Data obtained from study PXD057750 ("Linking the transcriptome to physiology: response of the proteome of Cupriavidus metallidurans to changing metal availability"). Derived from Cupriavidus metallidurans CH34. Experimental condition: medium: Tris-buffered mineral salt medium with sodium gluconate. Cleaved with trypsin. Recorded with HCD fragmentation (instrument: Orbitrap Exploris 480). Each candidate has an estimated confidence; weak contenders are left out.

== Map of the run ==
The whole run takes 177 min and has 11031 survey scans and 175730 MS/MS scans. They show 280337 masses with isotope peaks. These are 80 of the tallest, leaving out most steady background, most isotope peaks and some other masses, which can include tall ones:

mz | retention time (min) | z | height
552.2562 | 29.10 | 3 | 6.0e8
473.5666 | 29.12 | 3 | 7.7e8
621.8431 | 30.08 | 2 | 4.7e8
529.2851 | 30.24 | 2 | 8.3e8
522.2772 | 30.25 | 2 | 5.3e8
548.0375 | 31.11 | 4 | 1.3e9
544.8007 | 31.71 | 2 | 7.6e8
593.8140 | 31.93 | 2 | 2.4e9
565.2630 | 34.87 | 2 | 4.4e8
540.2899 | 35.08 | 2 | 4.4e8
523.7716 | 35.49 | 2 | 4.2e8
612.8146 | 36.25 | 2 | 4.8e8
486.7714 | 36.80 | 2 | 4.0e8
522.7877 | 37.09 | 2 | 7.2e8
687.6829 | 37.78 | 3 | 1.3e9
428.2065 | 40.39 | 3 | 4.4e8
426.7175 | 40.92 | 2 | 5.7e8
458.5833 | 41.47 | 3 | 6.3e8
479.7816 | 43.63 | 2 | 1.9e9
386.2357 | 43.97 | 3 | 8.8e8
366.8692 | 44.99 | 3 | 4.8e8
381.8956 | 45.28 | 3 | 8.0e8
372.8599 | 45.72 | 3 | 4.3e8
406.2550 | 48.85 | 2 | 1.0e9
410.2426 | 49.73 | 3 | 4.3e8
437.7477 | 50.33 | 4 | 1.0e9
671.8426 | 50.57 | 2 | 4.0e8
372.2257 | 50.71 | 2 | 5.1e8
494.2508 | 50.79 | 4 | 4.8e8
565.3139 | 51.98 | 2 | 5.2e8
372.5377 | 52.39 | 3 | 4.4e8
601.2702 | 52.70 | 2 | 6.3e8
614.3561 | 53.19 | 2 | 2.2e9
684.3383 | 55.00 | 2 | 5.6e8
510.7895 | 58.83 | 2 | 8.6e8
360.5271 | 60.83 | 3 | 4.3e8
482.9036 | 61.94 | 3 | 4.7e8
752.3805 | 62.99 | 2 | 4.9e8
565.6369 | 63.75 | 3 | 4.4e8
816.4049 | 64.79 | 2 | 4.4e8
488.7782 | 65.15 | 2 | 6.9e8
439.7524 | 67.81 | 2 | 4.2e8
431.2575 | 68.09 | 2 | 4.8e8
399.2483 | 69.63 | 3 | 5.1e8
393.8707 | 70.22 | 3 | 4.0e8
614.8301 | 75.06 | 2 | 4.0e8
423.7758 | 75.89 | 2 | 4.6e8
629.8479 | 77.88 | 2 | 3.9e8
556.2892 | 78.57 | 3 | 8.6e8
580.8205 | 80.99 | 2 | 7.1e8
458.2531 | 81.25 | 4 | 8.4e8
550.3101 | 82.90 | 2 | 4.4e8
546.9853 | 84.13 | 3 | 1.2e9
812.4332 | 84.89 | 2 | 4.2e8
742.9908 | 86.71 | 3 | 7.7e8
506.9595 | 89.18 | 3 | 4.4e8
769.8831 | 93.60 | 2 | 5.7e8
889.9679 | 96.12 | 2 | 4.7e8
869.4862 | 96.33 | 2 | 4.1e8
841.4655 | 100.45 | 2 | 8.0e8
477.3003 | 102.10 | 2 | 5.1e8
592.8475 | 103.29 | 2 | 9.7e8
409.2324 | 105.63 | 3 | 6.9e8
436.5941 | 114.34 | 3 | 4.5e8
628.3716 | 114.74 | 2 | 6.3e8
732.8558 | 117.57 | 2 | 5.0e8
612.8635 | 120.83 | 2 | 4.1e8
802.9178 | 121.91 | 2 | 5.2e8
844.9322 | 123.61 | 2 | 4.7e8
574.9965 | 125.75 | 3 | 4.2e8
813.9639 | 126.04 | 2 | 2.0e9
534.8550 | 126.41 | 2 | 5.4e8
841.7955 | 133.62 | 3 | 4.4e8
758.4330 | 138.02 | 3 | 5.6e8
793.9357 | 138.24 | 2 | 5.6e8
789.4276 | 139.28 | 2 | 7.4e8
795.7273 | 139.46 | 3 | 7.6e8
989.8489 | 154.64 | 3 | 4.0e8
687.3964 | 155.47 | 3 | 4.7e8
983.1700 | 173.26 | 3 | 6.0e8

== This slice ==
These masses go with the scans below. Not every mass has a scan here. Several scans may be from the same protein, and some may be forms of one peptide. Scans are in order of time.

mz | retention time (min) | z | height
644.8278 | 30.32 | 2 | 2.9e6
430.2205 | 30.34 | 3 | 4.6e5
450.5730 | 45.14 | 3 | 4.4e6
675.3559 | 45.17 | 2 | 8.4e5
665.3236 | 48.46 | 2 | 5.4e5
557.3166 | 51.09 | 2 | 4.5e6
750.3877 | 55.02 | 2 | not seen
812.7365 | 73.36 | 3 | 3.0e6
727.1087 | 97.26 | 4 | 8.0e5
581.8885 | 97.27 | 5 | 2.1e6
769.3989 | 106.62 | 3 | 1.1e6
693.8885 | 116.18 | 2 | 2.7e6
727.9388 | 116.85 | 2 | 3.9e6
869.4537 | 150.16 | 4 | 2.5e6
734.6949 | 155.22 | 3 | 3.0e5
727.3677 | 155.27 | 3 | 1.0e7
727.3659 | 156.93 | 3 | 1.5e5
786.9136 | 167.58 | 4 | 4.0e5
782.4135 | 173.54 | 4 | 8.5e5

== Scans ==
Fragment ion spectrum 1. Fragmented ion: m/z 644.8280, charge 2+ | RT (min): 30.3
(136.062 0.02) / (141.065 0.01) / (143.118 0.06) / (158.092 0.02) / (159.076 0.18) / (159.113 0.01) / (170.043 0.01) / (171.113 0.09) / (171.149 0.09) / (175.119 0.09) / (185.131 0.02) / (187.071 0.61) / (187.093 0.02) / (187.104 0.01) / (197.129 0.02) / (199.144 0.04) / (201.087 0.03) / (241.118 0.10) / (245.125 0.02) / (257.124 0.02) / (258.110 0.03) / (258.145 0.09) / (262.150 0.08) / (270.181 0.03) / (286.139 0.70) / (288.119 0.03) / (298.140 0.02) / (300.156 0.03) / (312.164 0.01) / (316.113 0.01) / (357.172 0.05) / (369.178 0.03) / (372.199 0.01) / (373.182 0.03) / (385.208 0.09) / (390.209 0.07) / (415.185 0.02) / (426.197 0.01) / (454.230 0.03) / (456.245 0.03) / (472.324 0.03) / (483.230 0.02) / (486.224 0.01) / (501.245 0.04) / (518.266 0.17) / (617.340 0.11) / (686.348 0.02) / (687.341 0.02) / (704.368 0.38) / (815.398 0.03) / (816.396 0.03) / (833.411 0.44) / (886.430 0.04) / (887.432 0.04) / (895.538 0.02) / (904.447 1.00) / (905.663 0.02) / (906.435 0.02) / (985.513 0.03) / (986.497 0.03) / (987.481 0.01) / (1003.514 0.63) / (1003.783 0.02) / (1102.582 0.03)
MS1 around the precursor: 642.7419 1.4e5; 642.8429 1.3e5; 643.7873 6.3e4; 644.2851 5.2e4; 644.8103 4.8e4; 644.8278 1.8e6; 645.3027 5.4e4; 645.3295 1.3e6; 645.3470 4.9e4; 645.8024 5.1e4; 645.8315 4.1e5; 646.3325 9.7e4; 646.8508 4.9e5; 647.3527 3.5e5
Matched peaks:
* 175.12 = y1 +R
* 262.15 = y2 +S
* 390.21 = y3 +Q
* 518.27 = y4 +Q
* 617.34 = y5 +V
* 704.37 = y6 +S
* 833.41 = y7 +E
* 904.45 = y8 +A
* 1003.51 = y9 +V
* 1102.58 = y10 +V
* 187.07 = b2 +DA
* 286.14 = b3 +V
* 385.21 = b4 +V
* 456.25 = b5 +A
* 158.09 = y1-17
* 245.13 = y2-17
* 372.20 = y3-18
* 373.18 = y3-17
* 501.25 = y4-17
* 687.34 = y6-17
* 815.40 = y7-18
* 886.43 = y8-18
* 985.51 = y9-18
* 986.50 = y9-17
* 159.08 = a2
* 258.15 = a3
* 143.12 = internal AV-28
* 171.11 = internal AV
* 171.15 = internal VV-28
* 199.14 = internal VV
* 201.09 = internal AE
* 257.12 = internal QQ
* 270.18 = internal AVV
* 288.12 = internal AES
* 300.16 = internal VAE
* 887.43 = y8-18 isotope
Putative IDs:
* DAVVAESVQQSR (high, 99%)
Protein: Glycolate oxidase subunit GlcD (glcD2, Q1LPB2)

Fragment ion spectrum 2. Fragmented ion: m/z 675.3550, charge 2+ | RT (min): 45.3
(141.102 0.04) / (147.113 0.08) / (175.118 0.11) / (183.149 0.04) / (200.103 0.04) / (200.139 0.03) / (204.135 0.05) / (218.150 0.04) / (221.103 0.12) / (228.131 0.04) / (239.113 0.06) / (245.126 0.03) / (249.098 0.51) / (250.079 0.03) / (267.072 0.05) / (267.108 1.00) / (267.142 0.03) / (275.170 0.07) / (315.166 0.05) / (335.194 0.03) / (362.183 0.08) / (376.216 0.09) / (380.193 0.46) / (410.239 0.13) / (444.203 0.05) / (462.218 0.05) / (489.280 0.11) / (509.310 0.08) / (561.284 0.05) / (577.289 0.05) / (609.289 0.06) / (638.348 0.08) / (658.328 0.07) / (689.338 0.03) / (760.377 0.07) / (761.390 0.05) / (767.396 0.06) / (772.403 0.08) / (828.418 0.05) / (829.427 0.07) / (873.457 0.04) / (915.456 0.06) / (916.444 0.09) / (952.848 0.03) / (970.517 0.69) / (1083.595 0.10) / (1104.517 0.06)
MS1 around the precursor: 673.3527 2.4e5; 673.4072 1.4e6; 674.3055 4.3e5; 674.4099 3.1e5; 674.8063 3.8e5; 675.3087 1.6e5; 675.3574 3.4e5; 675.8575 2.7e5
Matched peaks:
* 147.11 = y1 +K
* 204.14 = y2 +G
* 462.22 = y4 +EE
* 561.28 = y5 +V
* 689.34 = y6 +Q
* 760.38 = y7 +A
* 873.46 = y8 +L
* 970.52 = y9 +P
* 1083.60 = y10 +I
* 267.11 = b2 +EH
* 380.19 = b3 +I
* 315.17 = y3-18
* 444.20 = y4-18
* 249.10 = b2-18
* 362.18 = b3-18
* 772.40 = b7-17
* 239.11 = a2
* 200.10 = internal AQ
* 200.14 = internal QV-28
* 228.13 = internal QV
* 410.24 = internal PLAQ
* 509.31 = internal PLAQV
* 638.35 = internal PLAQVE
Putative IDs:
* EHIPLAQVEEGK (high, 99%)
Protein: Glycolate oxidase subunit GlcD (glcD2, Q1LPB2)

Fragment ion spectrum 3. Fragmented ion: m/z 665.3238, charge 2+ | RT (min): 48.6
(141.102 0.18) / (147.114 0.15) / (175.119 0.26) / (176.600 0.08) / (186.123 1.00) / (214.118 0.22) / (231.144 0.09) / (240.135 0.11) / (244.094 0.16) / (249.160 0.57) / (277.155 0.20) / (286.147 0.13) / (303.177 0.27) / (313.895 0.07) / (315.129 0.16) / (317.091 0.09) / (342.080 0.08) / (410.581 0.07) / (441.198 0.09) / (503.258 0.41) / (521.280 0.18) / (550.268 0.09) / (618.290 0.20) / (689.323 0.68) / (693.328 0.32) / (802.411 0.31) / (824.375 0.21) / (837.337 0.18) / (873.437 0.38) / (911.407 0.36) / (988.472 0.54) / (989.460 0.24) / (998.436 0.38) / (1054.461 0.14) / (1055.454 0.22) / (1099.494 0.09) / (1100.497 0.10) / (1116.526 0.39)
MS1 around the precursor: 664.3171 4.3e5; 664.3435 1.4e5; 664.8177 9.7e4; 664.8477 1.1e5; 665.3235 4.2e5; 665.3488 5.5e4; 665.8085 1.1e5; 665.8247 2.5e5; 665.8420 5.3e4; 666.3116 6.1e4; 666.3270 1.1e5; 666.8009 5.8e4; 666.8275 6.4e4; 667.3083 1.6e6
Matched peaks:
* 175.12 = y1 +R
* 303.18 = y2 +Q
* 503.26 = y4 +AE
* 618.29 = y5 +D
* 689.32 = y6 +A
* 802.41 = y7 +I
* 873.44 = y8 +A
* 988.47 = y9 +D
* 1116.53 = y10 +Q
* 214.12 = b2 +NV
* 286.15 = y2-17
* 1099.49 = y10-17
* 186.12 = a2
* 244.09 = internal QD
* 315.13 = internal QDA
* 1100.50 = y10-17 isotope
Putative IDs:
* NVQDAIADAEQR (high, 99%)
Protein: Keratin, type II cytoskeletal 2 epidermal (KRT2, P35908, Homo sapiens) (or a close relative), a common contaminant

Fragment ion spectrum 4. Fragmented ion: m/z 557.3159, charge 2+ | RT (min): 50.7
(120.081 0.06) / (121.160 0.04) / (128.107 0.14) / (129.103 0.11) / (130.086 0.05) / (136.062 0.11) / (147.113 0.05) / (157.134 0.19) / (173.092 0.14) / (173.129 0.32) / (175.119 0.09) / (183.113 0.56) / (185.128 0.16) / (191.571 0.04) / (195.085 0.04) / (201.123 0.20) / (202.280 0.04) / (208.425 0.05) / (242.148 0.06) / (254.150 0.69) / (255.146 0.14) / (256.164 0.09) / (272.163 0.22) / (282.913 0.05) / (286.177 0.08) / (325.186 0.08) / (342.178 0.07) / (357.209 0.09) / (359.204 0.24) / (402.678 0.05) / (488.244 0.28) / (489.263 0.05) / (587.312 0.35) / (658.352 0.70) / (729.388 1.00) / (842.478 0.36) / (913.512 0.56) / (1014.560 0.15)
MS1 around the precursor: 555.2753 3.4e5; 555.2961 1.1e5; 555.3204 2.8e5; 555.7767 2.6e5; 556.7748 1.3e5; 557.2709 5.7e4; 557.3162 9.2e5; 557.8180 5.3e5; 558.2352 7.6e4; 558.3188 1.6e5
Matched peaks:
* 175.12 = y1 +R
* 359.20 = y3 +SP
* 488.24 = y4 +E
* 587.31 = y5 +V
* 658.35 = y6 +A
* 729.39 = y7 +A
* 913.51 = y9 +AL
* 1014.56 = y10 +T
* 201.12 = b2 +VT
* 272.16 = b3 +A
* 255.15 = y2-17
* 342.18 = y3-17
* 183.11 = b2-18
* 254.15 = b3-18
* 173.13 = a2
* 157.13 = internal AL-28
* 173.09 = internal TA
* 185.13 = internal AL
* 242.15 = internal AAV
* 256.16 = internal ALA
* 286.18 = internal TAL
Putative IDs:
* VTALAAVESPR (high, 99%)
Protein: Glycolate oxidase subunit GlcD (glcD2, Q1LPB2)

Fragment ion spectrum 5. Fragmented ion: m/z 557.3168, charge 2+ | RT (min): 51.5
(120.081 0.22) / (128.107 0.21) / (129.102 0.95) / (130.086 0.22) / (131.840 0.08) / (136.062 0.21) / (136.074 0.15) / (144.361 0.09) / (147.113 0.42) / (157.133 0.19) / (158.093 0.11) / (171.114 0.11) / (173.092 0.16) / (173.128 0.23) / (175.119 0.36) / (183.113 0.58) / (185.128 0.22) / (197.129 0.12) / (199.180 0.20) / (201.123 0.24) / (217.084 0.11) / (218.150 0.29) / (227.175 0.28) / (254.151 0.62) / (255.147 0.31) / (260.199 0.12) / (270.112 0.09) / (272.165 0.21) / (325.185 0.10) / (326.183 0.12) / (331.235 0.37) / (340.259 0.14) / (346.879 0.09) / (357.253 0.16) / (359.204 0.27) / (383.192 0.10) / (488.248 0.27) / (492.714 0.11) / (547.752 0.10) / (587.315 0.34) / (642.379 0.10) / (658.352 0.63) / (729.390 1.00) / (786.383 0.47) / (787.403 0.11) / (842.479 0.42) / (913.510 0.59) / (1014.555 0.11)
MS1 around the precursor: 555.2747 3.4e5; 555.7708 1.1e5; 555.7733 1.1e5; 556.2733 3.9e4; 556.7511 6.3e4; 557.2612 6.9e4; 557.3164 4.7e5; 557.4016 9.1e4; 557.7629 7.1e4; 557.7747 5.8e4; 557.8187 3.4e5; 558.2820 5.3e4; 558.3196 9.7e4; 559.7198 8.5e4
The same precursor as scan 4. Shared peaks include scan 4's y1, y3, y4, y5, y6, y7, y9 and y10.
Matched peaks:
* 175.12 = y1 +R
* 359.20 = y3 +SP
* 488.25 = y4 +E
* 587.32 = y5 +V
* 658.35 = y6 +A
* 729.39 = y7 +A
* 842.48 = y8 +L
* 913.51 = y9 +A
* 1014.56 = y10 +T
* 201.12 = b2 +VT
* 158.09 = y1-17
* 255.15 = y2-17
* 183.11 = b2-18
* 254.15 = b3-18
* 173.13 = a2
* 157.13 = internal AL-28
* 171.11 = internal AV
* 173.09 = internal TA
* 185.13 = internal AL
* 217.08 = internal ES
Putative IDs:
* VTALAAVESPR (high, 99%)
Protein: Glycolate oxidase subunit GlcD (glcD2, Q1LPB2)

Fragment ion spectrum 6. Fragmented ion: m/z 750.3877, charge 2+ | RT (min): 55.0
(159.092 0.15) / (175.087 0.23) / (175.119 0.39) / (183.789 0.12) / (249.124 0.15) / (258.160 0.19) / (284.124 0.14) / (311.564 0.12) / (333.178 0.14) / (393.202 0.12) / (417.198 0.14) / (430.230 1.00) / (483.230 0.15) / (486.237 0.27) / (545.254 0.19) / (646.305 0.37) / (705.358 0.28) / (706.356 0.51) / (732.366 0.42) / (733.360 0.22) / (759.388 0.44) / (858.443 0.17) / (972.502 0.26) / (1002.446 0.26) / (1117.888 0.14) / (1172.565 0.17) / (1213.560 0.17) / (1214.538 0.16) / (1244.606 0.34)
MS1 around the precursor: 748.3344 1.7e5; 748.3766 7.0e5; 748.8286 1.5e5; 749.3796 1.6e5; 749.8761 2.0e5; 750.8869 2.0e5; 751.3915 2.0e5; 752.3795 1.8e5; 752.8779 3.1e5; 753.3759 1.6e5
Matched peaks:
* 333.18 = y3 +ADK
* 430.23 = y4 +P
* 545.25 = y5 +D
* 646.31 = y6 +T
* 759.39 = y7 +L
* 858.44 = y8 +V
* 972.50 = y9 +N
* 1244.61 = y12 +GSQ
* 706.36 = y14-17^2
* 284.12 = internal DPA
Putative IDs:
* AAIGSQNVLTDPADK (high, 99%)
Protein: Glycolate oxidase subunit GlcD (glcD2, Q1LPB2)

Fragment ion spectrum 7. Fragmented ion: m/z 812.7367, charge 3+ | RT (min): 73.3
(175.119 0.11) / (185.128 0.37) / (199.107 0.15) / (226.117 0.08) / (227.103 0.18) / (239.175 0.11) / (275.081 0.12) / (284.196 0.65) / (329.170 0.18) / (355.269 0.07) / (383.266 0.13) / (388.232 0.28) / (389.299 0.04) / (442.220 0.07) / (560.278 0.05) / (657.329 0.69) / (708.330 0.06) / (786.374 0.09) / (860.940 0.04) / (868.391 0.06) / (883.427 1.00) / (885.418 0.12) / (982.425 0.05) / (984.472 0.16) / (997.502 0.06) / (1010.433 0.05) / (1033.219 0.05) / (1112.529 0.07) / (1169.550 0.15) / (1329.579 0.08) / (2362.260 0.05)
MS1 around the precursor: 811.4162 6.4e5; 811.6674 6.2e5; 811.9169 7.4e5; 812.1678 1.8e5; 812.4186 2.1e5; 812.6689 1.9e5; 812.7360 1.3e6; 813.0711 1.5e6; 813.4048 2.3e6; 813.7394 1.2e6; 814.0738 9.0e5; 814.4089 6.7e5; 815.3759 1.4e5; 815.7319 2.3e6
Matched peaks:
* 175.12 = y1 +R
* 388.23 = y4 +AAA
* 560.28 = y6 +GD
* 657.33 = y7 +P
* 329.17 = y7^2
* 786.37 = y8 +E
* 883.43 = y9 +P
* 442.22 = y9^2
* 984.47 = y10 +T
* 1112.53 = y12 +GA
* 1169.55 = y13 +G
* 1329.58 = y14 +C[Carbamidomethyl]
* 185.13 = b2 +LA
* 284.20 = b3 +V
* 383.27 = b4 +V
* 355.27 = a4
* 199.11 = internal TP
* 226.12 = internal PQ
* 227.10 = internal PE
* 275.08 = internal C[Carbamidomethyl]GG
Putative IDs:
* LAVVPQGGNTGLC[Carbamidomethyl]GGATPEPGDAAAR (high, 99%)
Protein: Glycolate oxidase subunit GlcD (glcD2, Q1LPB2)

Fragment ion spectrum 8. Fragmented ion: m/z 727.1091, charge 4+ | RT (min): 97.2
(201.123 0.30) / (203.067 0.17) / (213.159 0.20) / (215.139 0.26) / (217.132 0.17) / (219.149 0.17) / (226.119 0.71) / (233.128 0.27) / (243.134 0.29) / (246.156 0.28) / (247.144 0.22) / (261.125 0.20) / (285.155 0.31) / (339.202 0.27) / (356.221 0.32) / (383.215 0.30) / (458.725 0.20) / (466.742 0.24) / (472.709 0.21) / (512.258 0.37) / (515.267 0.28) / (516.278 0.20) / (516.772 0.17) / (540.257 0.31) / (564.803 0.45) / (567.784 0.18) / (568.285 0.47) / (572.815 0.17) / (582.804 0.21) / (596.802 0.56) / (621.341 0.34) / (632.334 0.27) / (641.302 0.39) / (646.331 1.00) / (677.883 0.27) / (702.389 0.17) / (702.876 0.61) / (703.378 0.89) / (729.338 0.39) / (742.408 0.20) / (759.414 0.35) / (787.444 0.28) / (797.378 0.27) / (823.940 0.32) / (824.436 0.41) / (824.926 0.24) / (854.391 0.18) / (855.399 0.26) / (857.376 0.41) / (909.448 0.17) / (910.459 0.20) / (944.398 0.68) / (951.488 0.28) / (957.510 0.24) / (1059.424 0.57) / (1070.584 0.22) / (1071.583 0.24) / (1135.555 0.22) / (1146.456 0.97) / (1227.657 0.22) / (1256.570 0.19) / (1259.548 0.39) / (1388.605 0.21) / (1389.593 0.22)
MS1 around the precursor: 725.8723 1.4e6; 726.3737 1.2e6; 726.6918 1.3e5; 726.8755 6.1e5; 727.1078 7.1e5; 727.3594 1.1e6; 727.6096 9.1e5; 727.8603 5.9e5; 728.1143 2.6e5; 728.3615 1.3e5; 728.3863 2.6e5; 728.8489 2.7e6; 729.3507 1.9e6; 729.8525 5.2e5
Matched peaks:
* 246.16 = y2 +AR
* 383.22 = y3 +H
* 512.26 = y4 +E
* 641.30 = y5 +E
* 857.38 = y7 +ES
* 944.40 = y8 +S
* 472.71 = y8^2
* 1059.42 = y9 +D
* 1146.46 = y10 +S
* 1259.55 = y11 +L
* 1388.61 = y12 +E
* 261.13 = b2 +YP
* 854.39 = b7
* 540.26 = b9^2 +PQ
* 596.80 = b10^2 +L
* 646.33 = b11^2 +V
* 702.88 = b12^2 +L
* 759.41 = b13^2 +L
* 823.94 = b14^2 +E
* 233.13 = a2
* 201.12 = internal LS
* 203.07 = internal SD
* 213.16 = internal LV
* 215.14 = internal LE-28
* 226.12 = internal PQ
* 243.13 = internal LE
* 339.20 = internal PQL
* 703.38 = b12^2 isotope
* 824.44 = b14^2 isotope
Putative IDs:
* YPFTAHHPQLVLLELSDSESEEHAR (high, 99%)
Protein: Glycolate oxidase subunit GlcD (glcD2, Q1LPB2)

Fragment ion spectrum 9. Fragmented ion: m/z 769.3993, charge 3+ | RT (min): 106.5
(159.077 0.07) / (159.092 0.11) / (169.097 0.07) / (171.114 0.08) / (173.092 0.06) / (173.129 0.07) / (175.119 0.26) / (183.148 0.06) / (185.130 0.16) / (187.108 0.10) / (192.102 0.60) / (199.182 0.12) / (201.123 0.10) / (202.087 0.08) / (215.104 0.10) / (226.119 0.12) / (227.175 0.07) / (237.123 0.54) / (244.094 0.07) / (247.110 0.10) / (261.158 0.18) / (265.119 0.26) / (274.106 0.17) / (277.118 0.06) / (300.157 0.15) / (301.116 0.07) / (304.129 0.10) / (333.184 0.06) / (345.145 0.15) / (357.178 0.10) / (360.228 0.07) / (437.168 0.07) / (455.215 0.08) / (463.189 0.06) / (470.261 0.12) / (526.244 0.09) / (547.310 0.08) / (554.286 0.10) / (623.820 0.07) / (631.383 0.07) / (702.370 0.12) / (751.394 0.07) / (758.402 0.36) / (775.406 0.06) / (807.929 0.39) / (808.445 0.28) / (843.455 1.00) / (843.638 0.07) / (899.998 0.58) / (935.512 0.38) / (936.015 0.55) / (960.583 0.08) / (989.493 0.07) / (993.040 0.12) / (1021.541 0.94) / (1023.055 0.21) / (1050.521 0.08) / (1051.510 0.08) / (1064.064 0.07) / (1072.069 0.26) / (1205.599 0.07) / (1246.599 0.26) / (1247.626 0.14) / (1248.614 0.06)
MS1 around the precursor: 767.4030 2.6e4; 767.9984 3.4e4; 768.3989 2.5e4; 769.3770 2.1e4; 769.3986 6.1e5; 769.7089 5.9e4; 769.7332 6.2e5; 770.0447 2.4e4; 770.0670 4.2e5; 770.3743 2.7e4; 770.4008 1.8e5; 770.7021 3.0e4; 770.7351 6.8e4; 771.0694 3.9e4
Matched peaks:
* 175.12 = y1 +R
* 547.31 = y5
* 775.41 = y7 +EV
* 1246.60 = y12
* 623.82 = y12^2
* 758.40 = y14^2 +LR
* 807.93 = y15^2 +V
* 843.46 = y16^2 +A
* 900.00 = y17^2 +L
* 935.51 = y18^2 +A
* 993.04 = y19^2 +D
* 1021.54 = y20^2 +G
* 1072.07 = y21^2 +T
* 265.12 = b2 +YT
* 437.17 = b4 +GD
* 247.11 = b2-18
* 304.13 = b3-18
* 237.12 = a2
* 159.08 = internal TG
* 171.11 = internal AV
* 185.13 = internal AL
* 244.09 = internal GDA
* 274.11 = internal TGD
* 300.16 = internal DAL
* 357.18 = internal GDAL
* 936.02 = y18^2 isotope
Putative IDs:
* YTGDALAVLRPGSTEEVAAVMR (high, 99%)
Protein: Glycolate oxidase subunit GlcD (glcD2, Q1LPB2)

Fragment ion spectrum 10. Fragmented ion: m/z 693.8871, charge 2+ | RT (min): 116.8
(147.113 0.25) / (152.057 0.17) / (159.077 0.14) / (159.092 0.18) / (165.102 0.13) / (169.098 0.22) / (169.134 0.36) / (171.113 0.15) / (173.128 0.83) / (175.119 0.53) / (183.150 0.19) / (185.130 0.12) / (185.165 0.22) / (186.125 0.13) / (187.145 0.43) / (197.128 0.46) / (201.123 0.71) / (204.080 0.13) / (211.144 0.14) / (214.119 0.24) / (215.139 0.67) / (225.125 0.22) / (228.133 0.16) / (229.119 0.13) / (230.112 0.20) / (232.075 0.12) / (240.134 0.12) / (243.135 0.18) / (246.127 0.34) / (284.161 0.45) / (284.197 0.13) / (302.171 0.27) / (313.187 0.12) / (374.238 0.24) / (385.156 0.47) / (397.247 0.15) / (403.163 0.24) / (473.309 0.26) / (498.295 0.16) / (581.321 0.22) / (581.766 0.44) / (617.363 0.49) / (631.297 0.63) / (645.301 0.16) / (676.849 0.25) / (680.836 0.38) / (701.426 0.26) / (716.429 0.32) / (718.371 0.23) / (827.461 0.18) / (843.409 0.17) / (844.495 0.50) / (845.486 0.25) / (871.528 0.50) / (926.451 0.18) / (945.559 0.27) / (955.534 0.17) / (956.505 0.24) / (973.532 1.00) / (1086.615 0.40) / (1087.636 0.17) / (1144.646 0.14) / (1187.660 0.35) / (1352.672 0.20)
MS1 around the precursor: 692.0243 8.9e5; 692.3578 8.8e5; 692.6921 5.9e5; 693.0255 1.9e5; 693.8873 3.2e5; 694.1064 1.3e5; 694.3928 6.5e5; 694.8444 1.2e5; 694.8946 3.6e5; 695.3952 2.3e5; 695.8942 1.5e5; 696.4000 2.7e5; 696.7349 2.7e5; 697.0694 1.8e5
Matched peaks:
* 147.11 = y1 +K
* 374.24 = y3 +NI
* 473.31 = y4 +V
* 701.43 = y6 +EV
* 871.53 = y8 +GL
* 1144.65 = y10 +C[Carbamidomethyl]L
* 243.14 = b2 +EL
* 403.16 = b3 +C[Carbamidomethyl]
* 225.13 = b2-18
* 385.16 = b3-18
* 215.14 = a2
Putative IDs:
* ELC[Carbamidomethyl]LGLEVVNIK (high, 99%)
Protein: Glycolate oxidase subunit GlcD (glcD2, Q1LPB2)

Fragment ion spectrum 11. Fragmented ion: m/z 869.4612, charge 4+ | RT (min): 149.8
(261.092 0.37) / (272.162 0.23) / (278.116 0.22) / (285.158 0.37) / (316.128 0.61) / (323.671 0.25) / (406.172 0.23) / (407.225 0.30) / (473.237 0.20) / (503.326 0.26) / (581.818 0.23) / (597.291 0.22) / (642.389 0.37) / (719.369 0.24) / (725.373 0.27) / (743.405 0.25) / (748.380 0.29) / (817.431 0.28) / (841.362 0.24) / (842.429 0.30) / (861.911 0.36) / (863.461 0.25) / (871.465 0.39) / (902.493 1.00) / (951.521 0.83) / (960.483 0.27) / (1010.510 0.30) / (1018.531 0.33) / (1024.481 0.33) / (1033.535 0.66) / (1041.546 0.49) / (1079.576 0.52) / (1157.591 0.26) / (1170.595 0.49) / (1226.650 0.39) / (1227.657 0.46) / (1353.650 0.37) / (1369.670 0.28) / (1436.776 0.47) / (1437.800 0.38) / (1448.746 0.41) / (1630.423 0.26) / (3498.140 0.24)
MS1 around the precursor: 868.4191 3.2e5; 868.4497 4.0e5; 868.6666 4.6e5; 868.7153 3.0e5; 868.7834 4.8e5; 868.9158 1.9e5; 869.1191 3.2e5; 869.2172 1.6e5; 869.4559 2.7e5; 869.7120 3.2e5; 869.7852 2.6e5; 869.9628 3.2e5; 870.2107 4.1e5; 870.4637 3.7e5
Matched peaks:
* 503.33 = y4
* 951.52 = y8
* 1079.58 = y9 +Q
* 1226.65 = y10 +F
* 1436.78 = y12 +PI
* 316.13 = b2 +WE
* 1227.66 = y10 isotope
Putative IDs:
* WELLQQM[Oxidation]NVGTRPINLEPIFQGYIDSLKR (low, 60%)
Protein: Keratin, type II cytoskeletal 2 epidermal (KRT2, P35908, Homo sapiens) (or a close relative), a common contaminant, if the peptide is right

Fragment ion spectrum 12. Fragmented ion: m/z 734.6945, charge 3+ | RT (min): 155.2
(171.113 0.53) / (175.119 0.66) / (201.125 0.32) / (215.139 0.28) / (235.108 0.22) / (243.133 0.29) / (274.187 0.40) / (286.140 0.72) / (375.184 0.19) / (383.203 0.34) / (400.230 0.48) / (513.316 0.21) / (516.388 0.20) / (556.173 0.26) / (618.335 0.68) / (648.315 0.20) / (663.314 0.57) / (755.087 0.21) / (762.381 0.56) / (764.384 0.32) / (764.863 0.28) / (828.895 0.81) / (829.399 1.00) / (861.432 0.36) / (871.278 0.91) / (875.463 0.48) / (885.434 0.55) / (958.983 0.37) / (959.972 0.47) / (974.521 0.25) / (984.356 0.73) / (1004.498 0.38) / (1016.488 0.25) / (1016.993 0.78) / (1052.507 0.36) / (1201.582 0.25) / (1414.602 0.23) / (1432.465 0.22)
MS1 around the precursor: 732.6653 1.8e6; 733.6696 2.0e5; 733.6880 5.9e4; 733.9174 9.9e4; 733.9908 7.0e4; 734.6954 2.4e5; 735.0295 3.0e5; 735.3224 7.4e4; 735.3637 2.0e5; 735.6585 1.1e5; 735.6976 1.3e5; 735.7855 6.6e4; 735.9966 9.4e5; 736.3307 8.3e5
Matched peaks:
* 175.12 = y1 +R
* 400.23 = y4 +PGA
* 618.34 = y6 +AF
* 861.43 = y8 +QD
* 974.52 = y9 +L
* 663.31 = y12^2 +D[Cation:Na]TL
* 764.38 = y14^2 +TT
* 828.90 = y15^2 +E
* 885.43 = y16^2 +I
* 958.98 = y17^2 +F
* 1016.49 = y18^2 +D
* 171.11 = b2 +VA
* 286.14 = b3 +D
* 383.20 = y4-17
* 215.14 = internal TL
* 243.13 = internal IE
* 829.40 = y15^2 isotope
Putative IDs:
* VADFIETTDTLLQDAFPGAR with a sodium ion in place of a proton (+21.982 Da); the site is not settled (fairly high, 90%)
Protein: Glycolate oxidase subunit GlcD (glcD2, Q1LPB2)

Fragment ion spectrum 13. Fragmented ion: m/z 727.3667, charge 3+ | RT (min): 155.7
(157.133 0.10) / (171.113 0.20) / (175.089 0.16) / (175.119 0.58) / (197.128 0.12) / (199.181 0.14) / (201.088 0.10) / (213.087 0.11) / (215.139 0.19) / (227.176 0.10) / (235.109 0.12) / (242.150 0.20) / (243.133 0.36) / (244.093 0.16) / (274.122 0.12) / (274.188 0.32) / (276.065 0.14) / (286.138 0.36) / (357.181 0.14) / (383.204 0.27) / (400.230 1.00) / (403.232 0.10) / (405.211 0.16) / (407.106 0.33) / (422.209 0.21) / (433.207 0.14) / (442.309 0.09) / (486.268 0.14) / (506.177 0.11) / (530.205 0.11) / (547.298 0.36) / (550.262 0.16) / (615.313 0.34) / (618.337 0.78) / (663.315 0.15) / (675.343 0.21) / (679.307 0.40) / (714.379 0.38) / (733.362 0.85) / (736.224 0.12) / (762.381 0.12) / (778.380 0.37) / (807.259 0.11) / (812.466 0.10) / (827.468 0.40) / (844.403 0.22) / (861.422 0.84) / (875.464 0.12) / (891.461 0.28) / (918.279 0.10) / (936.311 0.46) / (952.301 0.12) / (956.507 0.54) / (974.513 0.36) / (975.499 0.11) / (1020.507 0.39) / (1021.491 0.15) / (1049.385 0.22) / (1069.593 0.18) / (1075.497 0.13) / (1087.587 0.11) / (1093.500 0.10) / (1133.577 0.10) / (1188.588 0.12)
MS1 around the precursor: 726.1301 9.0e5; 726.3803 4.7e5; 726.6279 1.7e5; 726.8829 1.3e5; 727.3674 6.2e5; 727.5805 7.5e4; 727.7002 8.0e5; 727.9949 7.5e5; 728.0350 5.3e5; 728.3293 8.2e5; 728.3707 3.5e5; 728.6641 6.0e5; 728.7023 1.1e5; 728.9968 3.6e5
Relative to scan 12, the neutral mass is about 21.98 Da lighter. Shared peaks include scan 12's b2, b3, y1, y4, y6, y8 and y9.
Matched peaks:
* 175.12 = y1 +R
* 400.23 = y4 +PGA
* 547.30 = y5 +F
* 618.34 = y6 +A
* 733.36 = y7 +D
* 861.42 = y8 +Q
* 974.51 = y9 +L
* 1087.59 = y10 +L
* 171.11 = b2 +VA
* 286.14 = b3 +D
* 433.21 = b4 +F
* 675.34 = b6 +IE
* 1093.50 = b10
* 383.20 = y4-17
* 844.40 = y8-17
* 422.21 = y8-18^2
* 956.51 = y9-18
* 1069.59 = y10-18
* 1075.50 = b10-18
* 1188.59 = b11-18
* 405.21 = a4
* 197.13 = internal TL-18
* 199.18 = internal LL-28
* 215.14 = internal TL
* 227.18 = internal LL
* 242.15 = internal LQ
* 243.13 = internal IE
* 244.09 = internal QD
Putative IDs:
* VADFIETTDTLLQDAFPGAR (high, 99%)
Protein: Glycolate oxidase subunit GlcD (glcD2, Q1LPB2)
Apparently also in the isolation window: C[Carbamidomethyl]DMVDDAELLELVEM[Oxidation]EVR/3 at m/z 728.00, with y2 274.19, b2 276.07, y3 403.23, b3 407.11, b4 506.18, y4 550.26, y5 679.31, b6 736.22, y6 778.38, b7 807.26, y7 891.46, b8 936.31, y8 1020.51, b9 1049.39

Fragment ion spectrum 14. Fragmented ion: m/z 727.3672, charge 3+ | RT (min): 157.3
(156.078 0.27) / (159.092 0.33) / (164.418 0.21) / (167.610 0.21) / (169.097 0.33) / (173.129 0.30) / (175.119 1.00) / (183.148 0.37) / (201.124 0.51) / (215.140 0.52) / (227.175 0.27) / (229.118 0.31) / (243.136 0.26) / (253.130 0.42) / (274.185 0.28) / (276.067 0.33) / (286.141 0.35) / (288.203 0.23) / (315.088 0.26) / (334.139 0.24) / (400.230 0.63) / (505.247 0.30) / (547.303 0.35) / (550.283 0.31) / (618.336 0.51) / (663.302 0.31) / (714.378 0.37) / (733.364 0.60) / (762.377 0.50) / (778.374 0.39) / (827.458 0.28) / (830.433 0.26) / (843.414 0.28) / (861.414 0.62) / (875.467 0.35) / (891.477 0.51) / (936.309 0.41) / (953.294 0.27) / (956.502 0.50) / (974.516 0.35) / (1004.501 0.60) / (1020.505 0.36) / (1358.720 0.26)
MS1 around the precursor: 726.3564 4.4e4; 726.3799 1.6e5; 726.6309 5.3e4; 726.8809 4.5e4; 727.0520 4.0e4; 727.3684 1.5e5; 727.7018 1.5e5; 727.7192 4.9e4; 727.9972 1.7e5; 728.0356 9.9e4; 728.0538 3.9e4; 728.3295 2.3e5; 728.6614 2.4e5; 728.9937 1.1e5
The same precursor as scan 13, but 2 min later. The peaks in common include scan 13's b3, y1, y4, y5, y6, y7, y8 and y9.
Matched peaks:
* 175.12 = y1 +R
* 400.23 = y4 +PGA
* 547.30 = y5 +F
* 618.34 = y6 +A
* 733.36 = y7 +D
* 861.41 = y8 +Q
* 974.52 = y9 +L
* 286.14 = b3 +VAD
* 843.41 = y8-18
* 956.50 = y9-18
* 334.14 = internal ADF
Putative IDs:
* VADFIETTDTLLQDAFPGAR (fairly high, 90%)
Protein: Glycolate oxidase subunit GlcD (glcD2, Q1LPB2)

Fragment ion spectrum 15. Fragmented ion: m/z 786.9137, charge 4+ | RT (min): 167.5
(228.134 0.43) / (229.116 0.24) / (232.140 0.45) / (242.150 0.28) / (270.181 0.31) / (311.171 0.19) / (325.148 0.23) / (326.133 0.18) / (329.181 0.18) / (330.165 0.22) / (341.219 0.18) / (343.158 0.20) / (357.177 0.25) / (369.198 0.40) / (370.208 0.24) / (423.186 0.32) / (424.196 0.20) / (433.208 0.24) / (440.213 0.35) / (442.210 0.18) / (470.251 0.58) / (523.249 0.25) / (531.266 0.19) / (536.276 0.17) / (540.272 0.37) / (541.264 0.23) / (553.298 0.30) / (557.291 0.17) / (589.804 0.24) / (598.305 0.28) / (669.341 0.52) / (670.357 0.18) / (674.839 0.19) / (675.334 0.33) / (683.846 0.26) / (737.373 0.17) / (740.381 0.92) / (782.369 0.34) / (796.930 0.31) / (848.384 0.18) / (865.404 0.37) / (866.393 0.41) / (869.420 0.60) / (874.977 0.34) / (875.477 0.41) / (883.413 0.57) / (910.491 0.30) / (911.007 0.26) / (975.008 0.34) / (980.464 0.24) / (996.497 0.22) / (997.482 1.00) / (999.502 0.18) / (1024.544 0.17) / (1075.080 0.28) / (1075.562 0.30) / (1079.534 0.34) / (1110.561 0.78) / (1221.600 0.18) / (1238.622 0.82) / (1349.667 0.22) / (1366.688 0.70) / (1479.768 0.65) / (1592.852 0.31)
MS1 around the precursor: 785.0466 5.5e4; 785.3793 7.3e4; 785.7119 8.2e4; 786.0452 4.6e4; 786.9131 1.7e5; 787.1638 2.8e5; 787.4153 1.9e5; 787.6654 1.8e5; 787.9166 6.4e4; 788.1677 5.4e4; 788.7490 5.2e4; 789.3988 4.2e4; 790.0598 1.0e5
Matched peaks:
* 232.14 = y2 +GR
* 369.20 = y3 +H
* 470.25 = y4 +T
* 598.31 = y5 +Q
* 669.34 = y6 +A
* 740.38 = y7 +A
* 869.42 = y8 +E
* 997.48 = y9 +Q
* 1110.56 = y10 +L
* 1238.62 = y11 +Q
* 1366.69 = y12 +Q
* 683.85 = y12^2
* 1479.77 = y13 +L
* 1592.85 = y14 +I
* 796.93 = y14^2
* 874.98 = y16^2 +GV
* 910.49 = y17^2 +A
* 975.01 = y18^2 +E
* 1024.54 = y19^2 +V
* 1075.08 = y20^2 +T
* 228.13 = b2 +QV
* 343.16 = b3 +D
* 440.21 = b4 +P
* 553.30 = b5 +L
* 782.37 = b7 +NN[Deamidated]
* 883.41 = b8 +T
* 996.50 = b9 +I
* 980.46 = y9-17
* 1221.60 = y11-17
* 1349.67 = y12-17
* 674.84 = y12-18^2
* 675.33 = y12-17^2
* 325.15 = b3-18
* 326.13 = b3-17
* 423.19 = b4-17
* 536.28 = b5-17
* 865.40 = b8-18
* 866.39 = b8-17
* 1079.53 = b10-18
* 242.15 = internal LQ
* 270.18 = internal GVI
* 330.17 = internal N[Deamidated]TI
* 341.22 = internal AGVI
* 357.18 = internal VEAG
* 370.21 = internal LQQ
* 424.20 = internal QTHG
* 541.26 = internal PLNN[Deamidated]T
* 875.48 = y16^2 isotope
Putative IDs:
* QVDPLNN[Deamidated]TITVEAGVILQQLQEAAQTHGR (low, 55%)
* QVDPLN[Deamidated]NTITVEAGVILQQLQEAAQTHGR (low, 45%)
The doubt is over which residue is modified.
Protein: Glycolate oxidase subunit GlcD (glcD2, Q1LPB2)

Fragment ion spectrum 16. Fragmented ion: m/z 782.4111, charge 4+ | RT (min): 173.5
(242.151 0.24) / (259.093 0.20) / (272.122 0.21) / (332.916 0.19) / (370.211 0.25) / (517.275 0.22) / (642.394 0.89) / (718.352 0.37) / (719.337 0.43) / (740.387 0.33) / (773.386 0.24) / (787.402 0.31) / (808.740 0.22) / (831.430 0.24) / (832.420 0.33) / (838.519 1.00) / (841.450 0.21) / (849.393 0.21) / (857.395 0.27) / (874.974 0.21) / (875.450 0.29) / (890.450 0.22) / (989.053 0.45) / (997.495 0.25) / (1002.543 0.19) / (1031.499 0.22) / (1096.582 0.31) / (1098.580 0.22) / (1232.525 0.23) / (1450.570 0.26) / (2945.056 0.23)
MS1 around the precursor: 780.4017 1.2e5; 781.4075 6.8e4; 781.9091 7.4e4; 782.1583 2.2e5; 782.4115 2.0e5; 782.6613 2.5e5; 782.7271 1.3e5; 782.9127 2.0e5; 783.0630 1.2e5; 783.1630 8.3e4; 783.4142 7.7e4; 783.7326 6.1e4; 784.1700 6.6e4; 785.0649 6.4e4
Matched peaks:
* 740.39 = y7
* 997.50 = y9 +QE
* 874.97 = y16^2
Putative IDs:
* [Gln->pyro-Glu]-QVDPLNNTITVEAGVILQQLQEAAQTHGR (low, 60%)
Protein: Glycolate oxidase subunit GlcD (glcD2, Q1LPB2), if the peptide is right

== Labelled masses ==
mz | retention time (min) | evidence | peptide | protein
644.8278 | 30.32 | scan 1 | DAVVAESVQQSR | glcD2
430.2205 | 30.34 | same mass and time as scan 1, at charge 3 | DAVVAESVQQSR | glcD2
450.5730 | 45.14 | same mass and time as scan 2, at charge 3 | EHIPLAQVEEGK | glcD2
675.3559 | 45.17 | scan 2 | EHIPLAQVEEGK | glcD2
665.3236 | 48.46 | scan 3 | NVQDAIADAEQR | KRT2 of Homo sapiens (or a close relative), a contaminant
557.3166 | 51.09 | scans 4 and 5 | VTALAAVESPR | glcD2
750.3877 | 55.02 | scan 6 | AAIGSQNVLTDPADK | glcD2
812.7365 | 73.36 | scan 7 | LAVVPQGGNTGLC[Carbamidomethyl]GGATPEPGDAAAR | glcD2
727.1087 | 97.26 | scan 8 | YPFTAHHPQLVLLELSDSESEEHAR | glcD2
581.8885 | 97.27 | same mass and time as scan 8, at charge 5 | YPFTAHHPQLVLLELSDSESEEHAR | glcD2
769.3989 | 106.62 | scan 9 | YTGDALAVLRPGSTEEVAAVMR | glcD2
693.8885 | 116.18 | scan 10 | ELC[Carbamidomethyl]LGLEVVNIK | glcD2
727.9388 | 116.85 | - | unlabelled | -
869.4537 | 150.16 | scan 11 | WELLQQM[Oxidation]NVGTRPINLEPIFQGYIDSLKR (uncertain) | KRT2 of Homo sapiens (or a close relative), a contaminant, if the peptide is right
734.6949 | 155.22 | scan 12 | VADFIETTDTLLQDAFPGAR with a sodium ion in place of a proton (+21.982 Da); the site is not settled | glcD2
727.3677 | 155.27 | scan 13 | VADFIETTDTLLQDAFPGAR | glcD2
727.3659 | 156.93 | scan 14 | VADFIETTDTLLQDAFPGAR | glcD2
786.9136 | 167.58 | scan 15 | QVDPLNN[Deamidated]TITVEAGVILQQLQEAAQTHGR (site uncertain) | glcD2
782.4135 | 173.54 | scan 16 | [Gln->pyro-Glu]-QVDPLNNTITVEAGVILQQLQEAAQTHGR (uncertain) | glcD2, if the peptide is right

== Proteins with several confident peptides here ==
- Scans 1, 2, 4, 5, 6, 7, 8, 9, 10, 12, 13, 14 and 15: 10 peptides of Glycolate oxidase subunit GlcD (glcD2, Q1LPB2). These scans cover residues 12-26, 37-58, 65-90, 105-133, 168-179, 227-237, 277-301, 319-330, 337-348 and 361-380 of its 474 residues. Scan 16 may belong here too.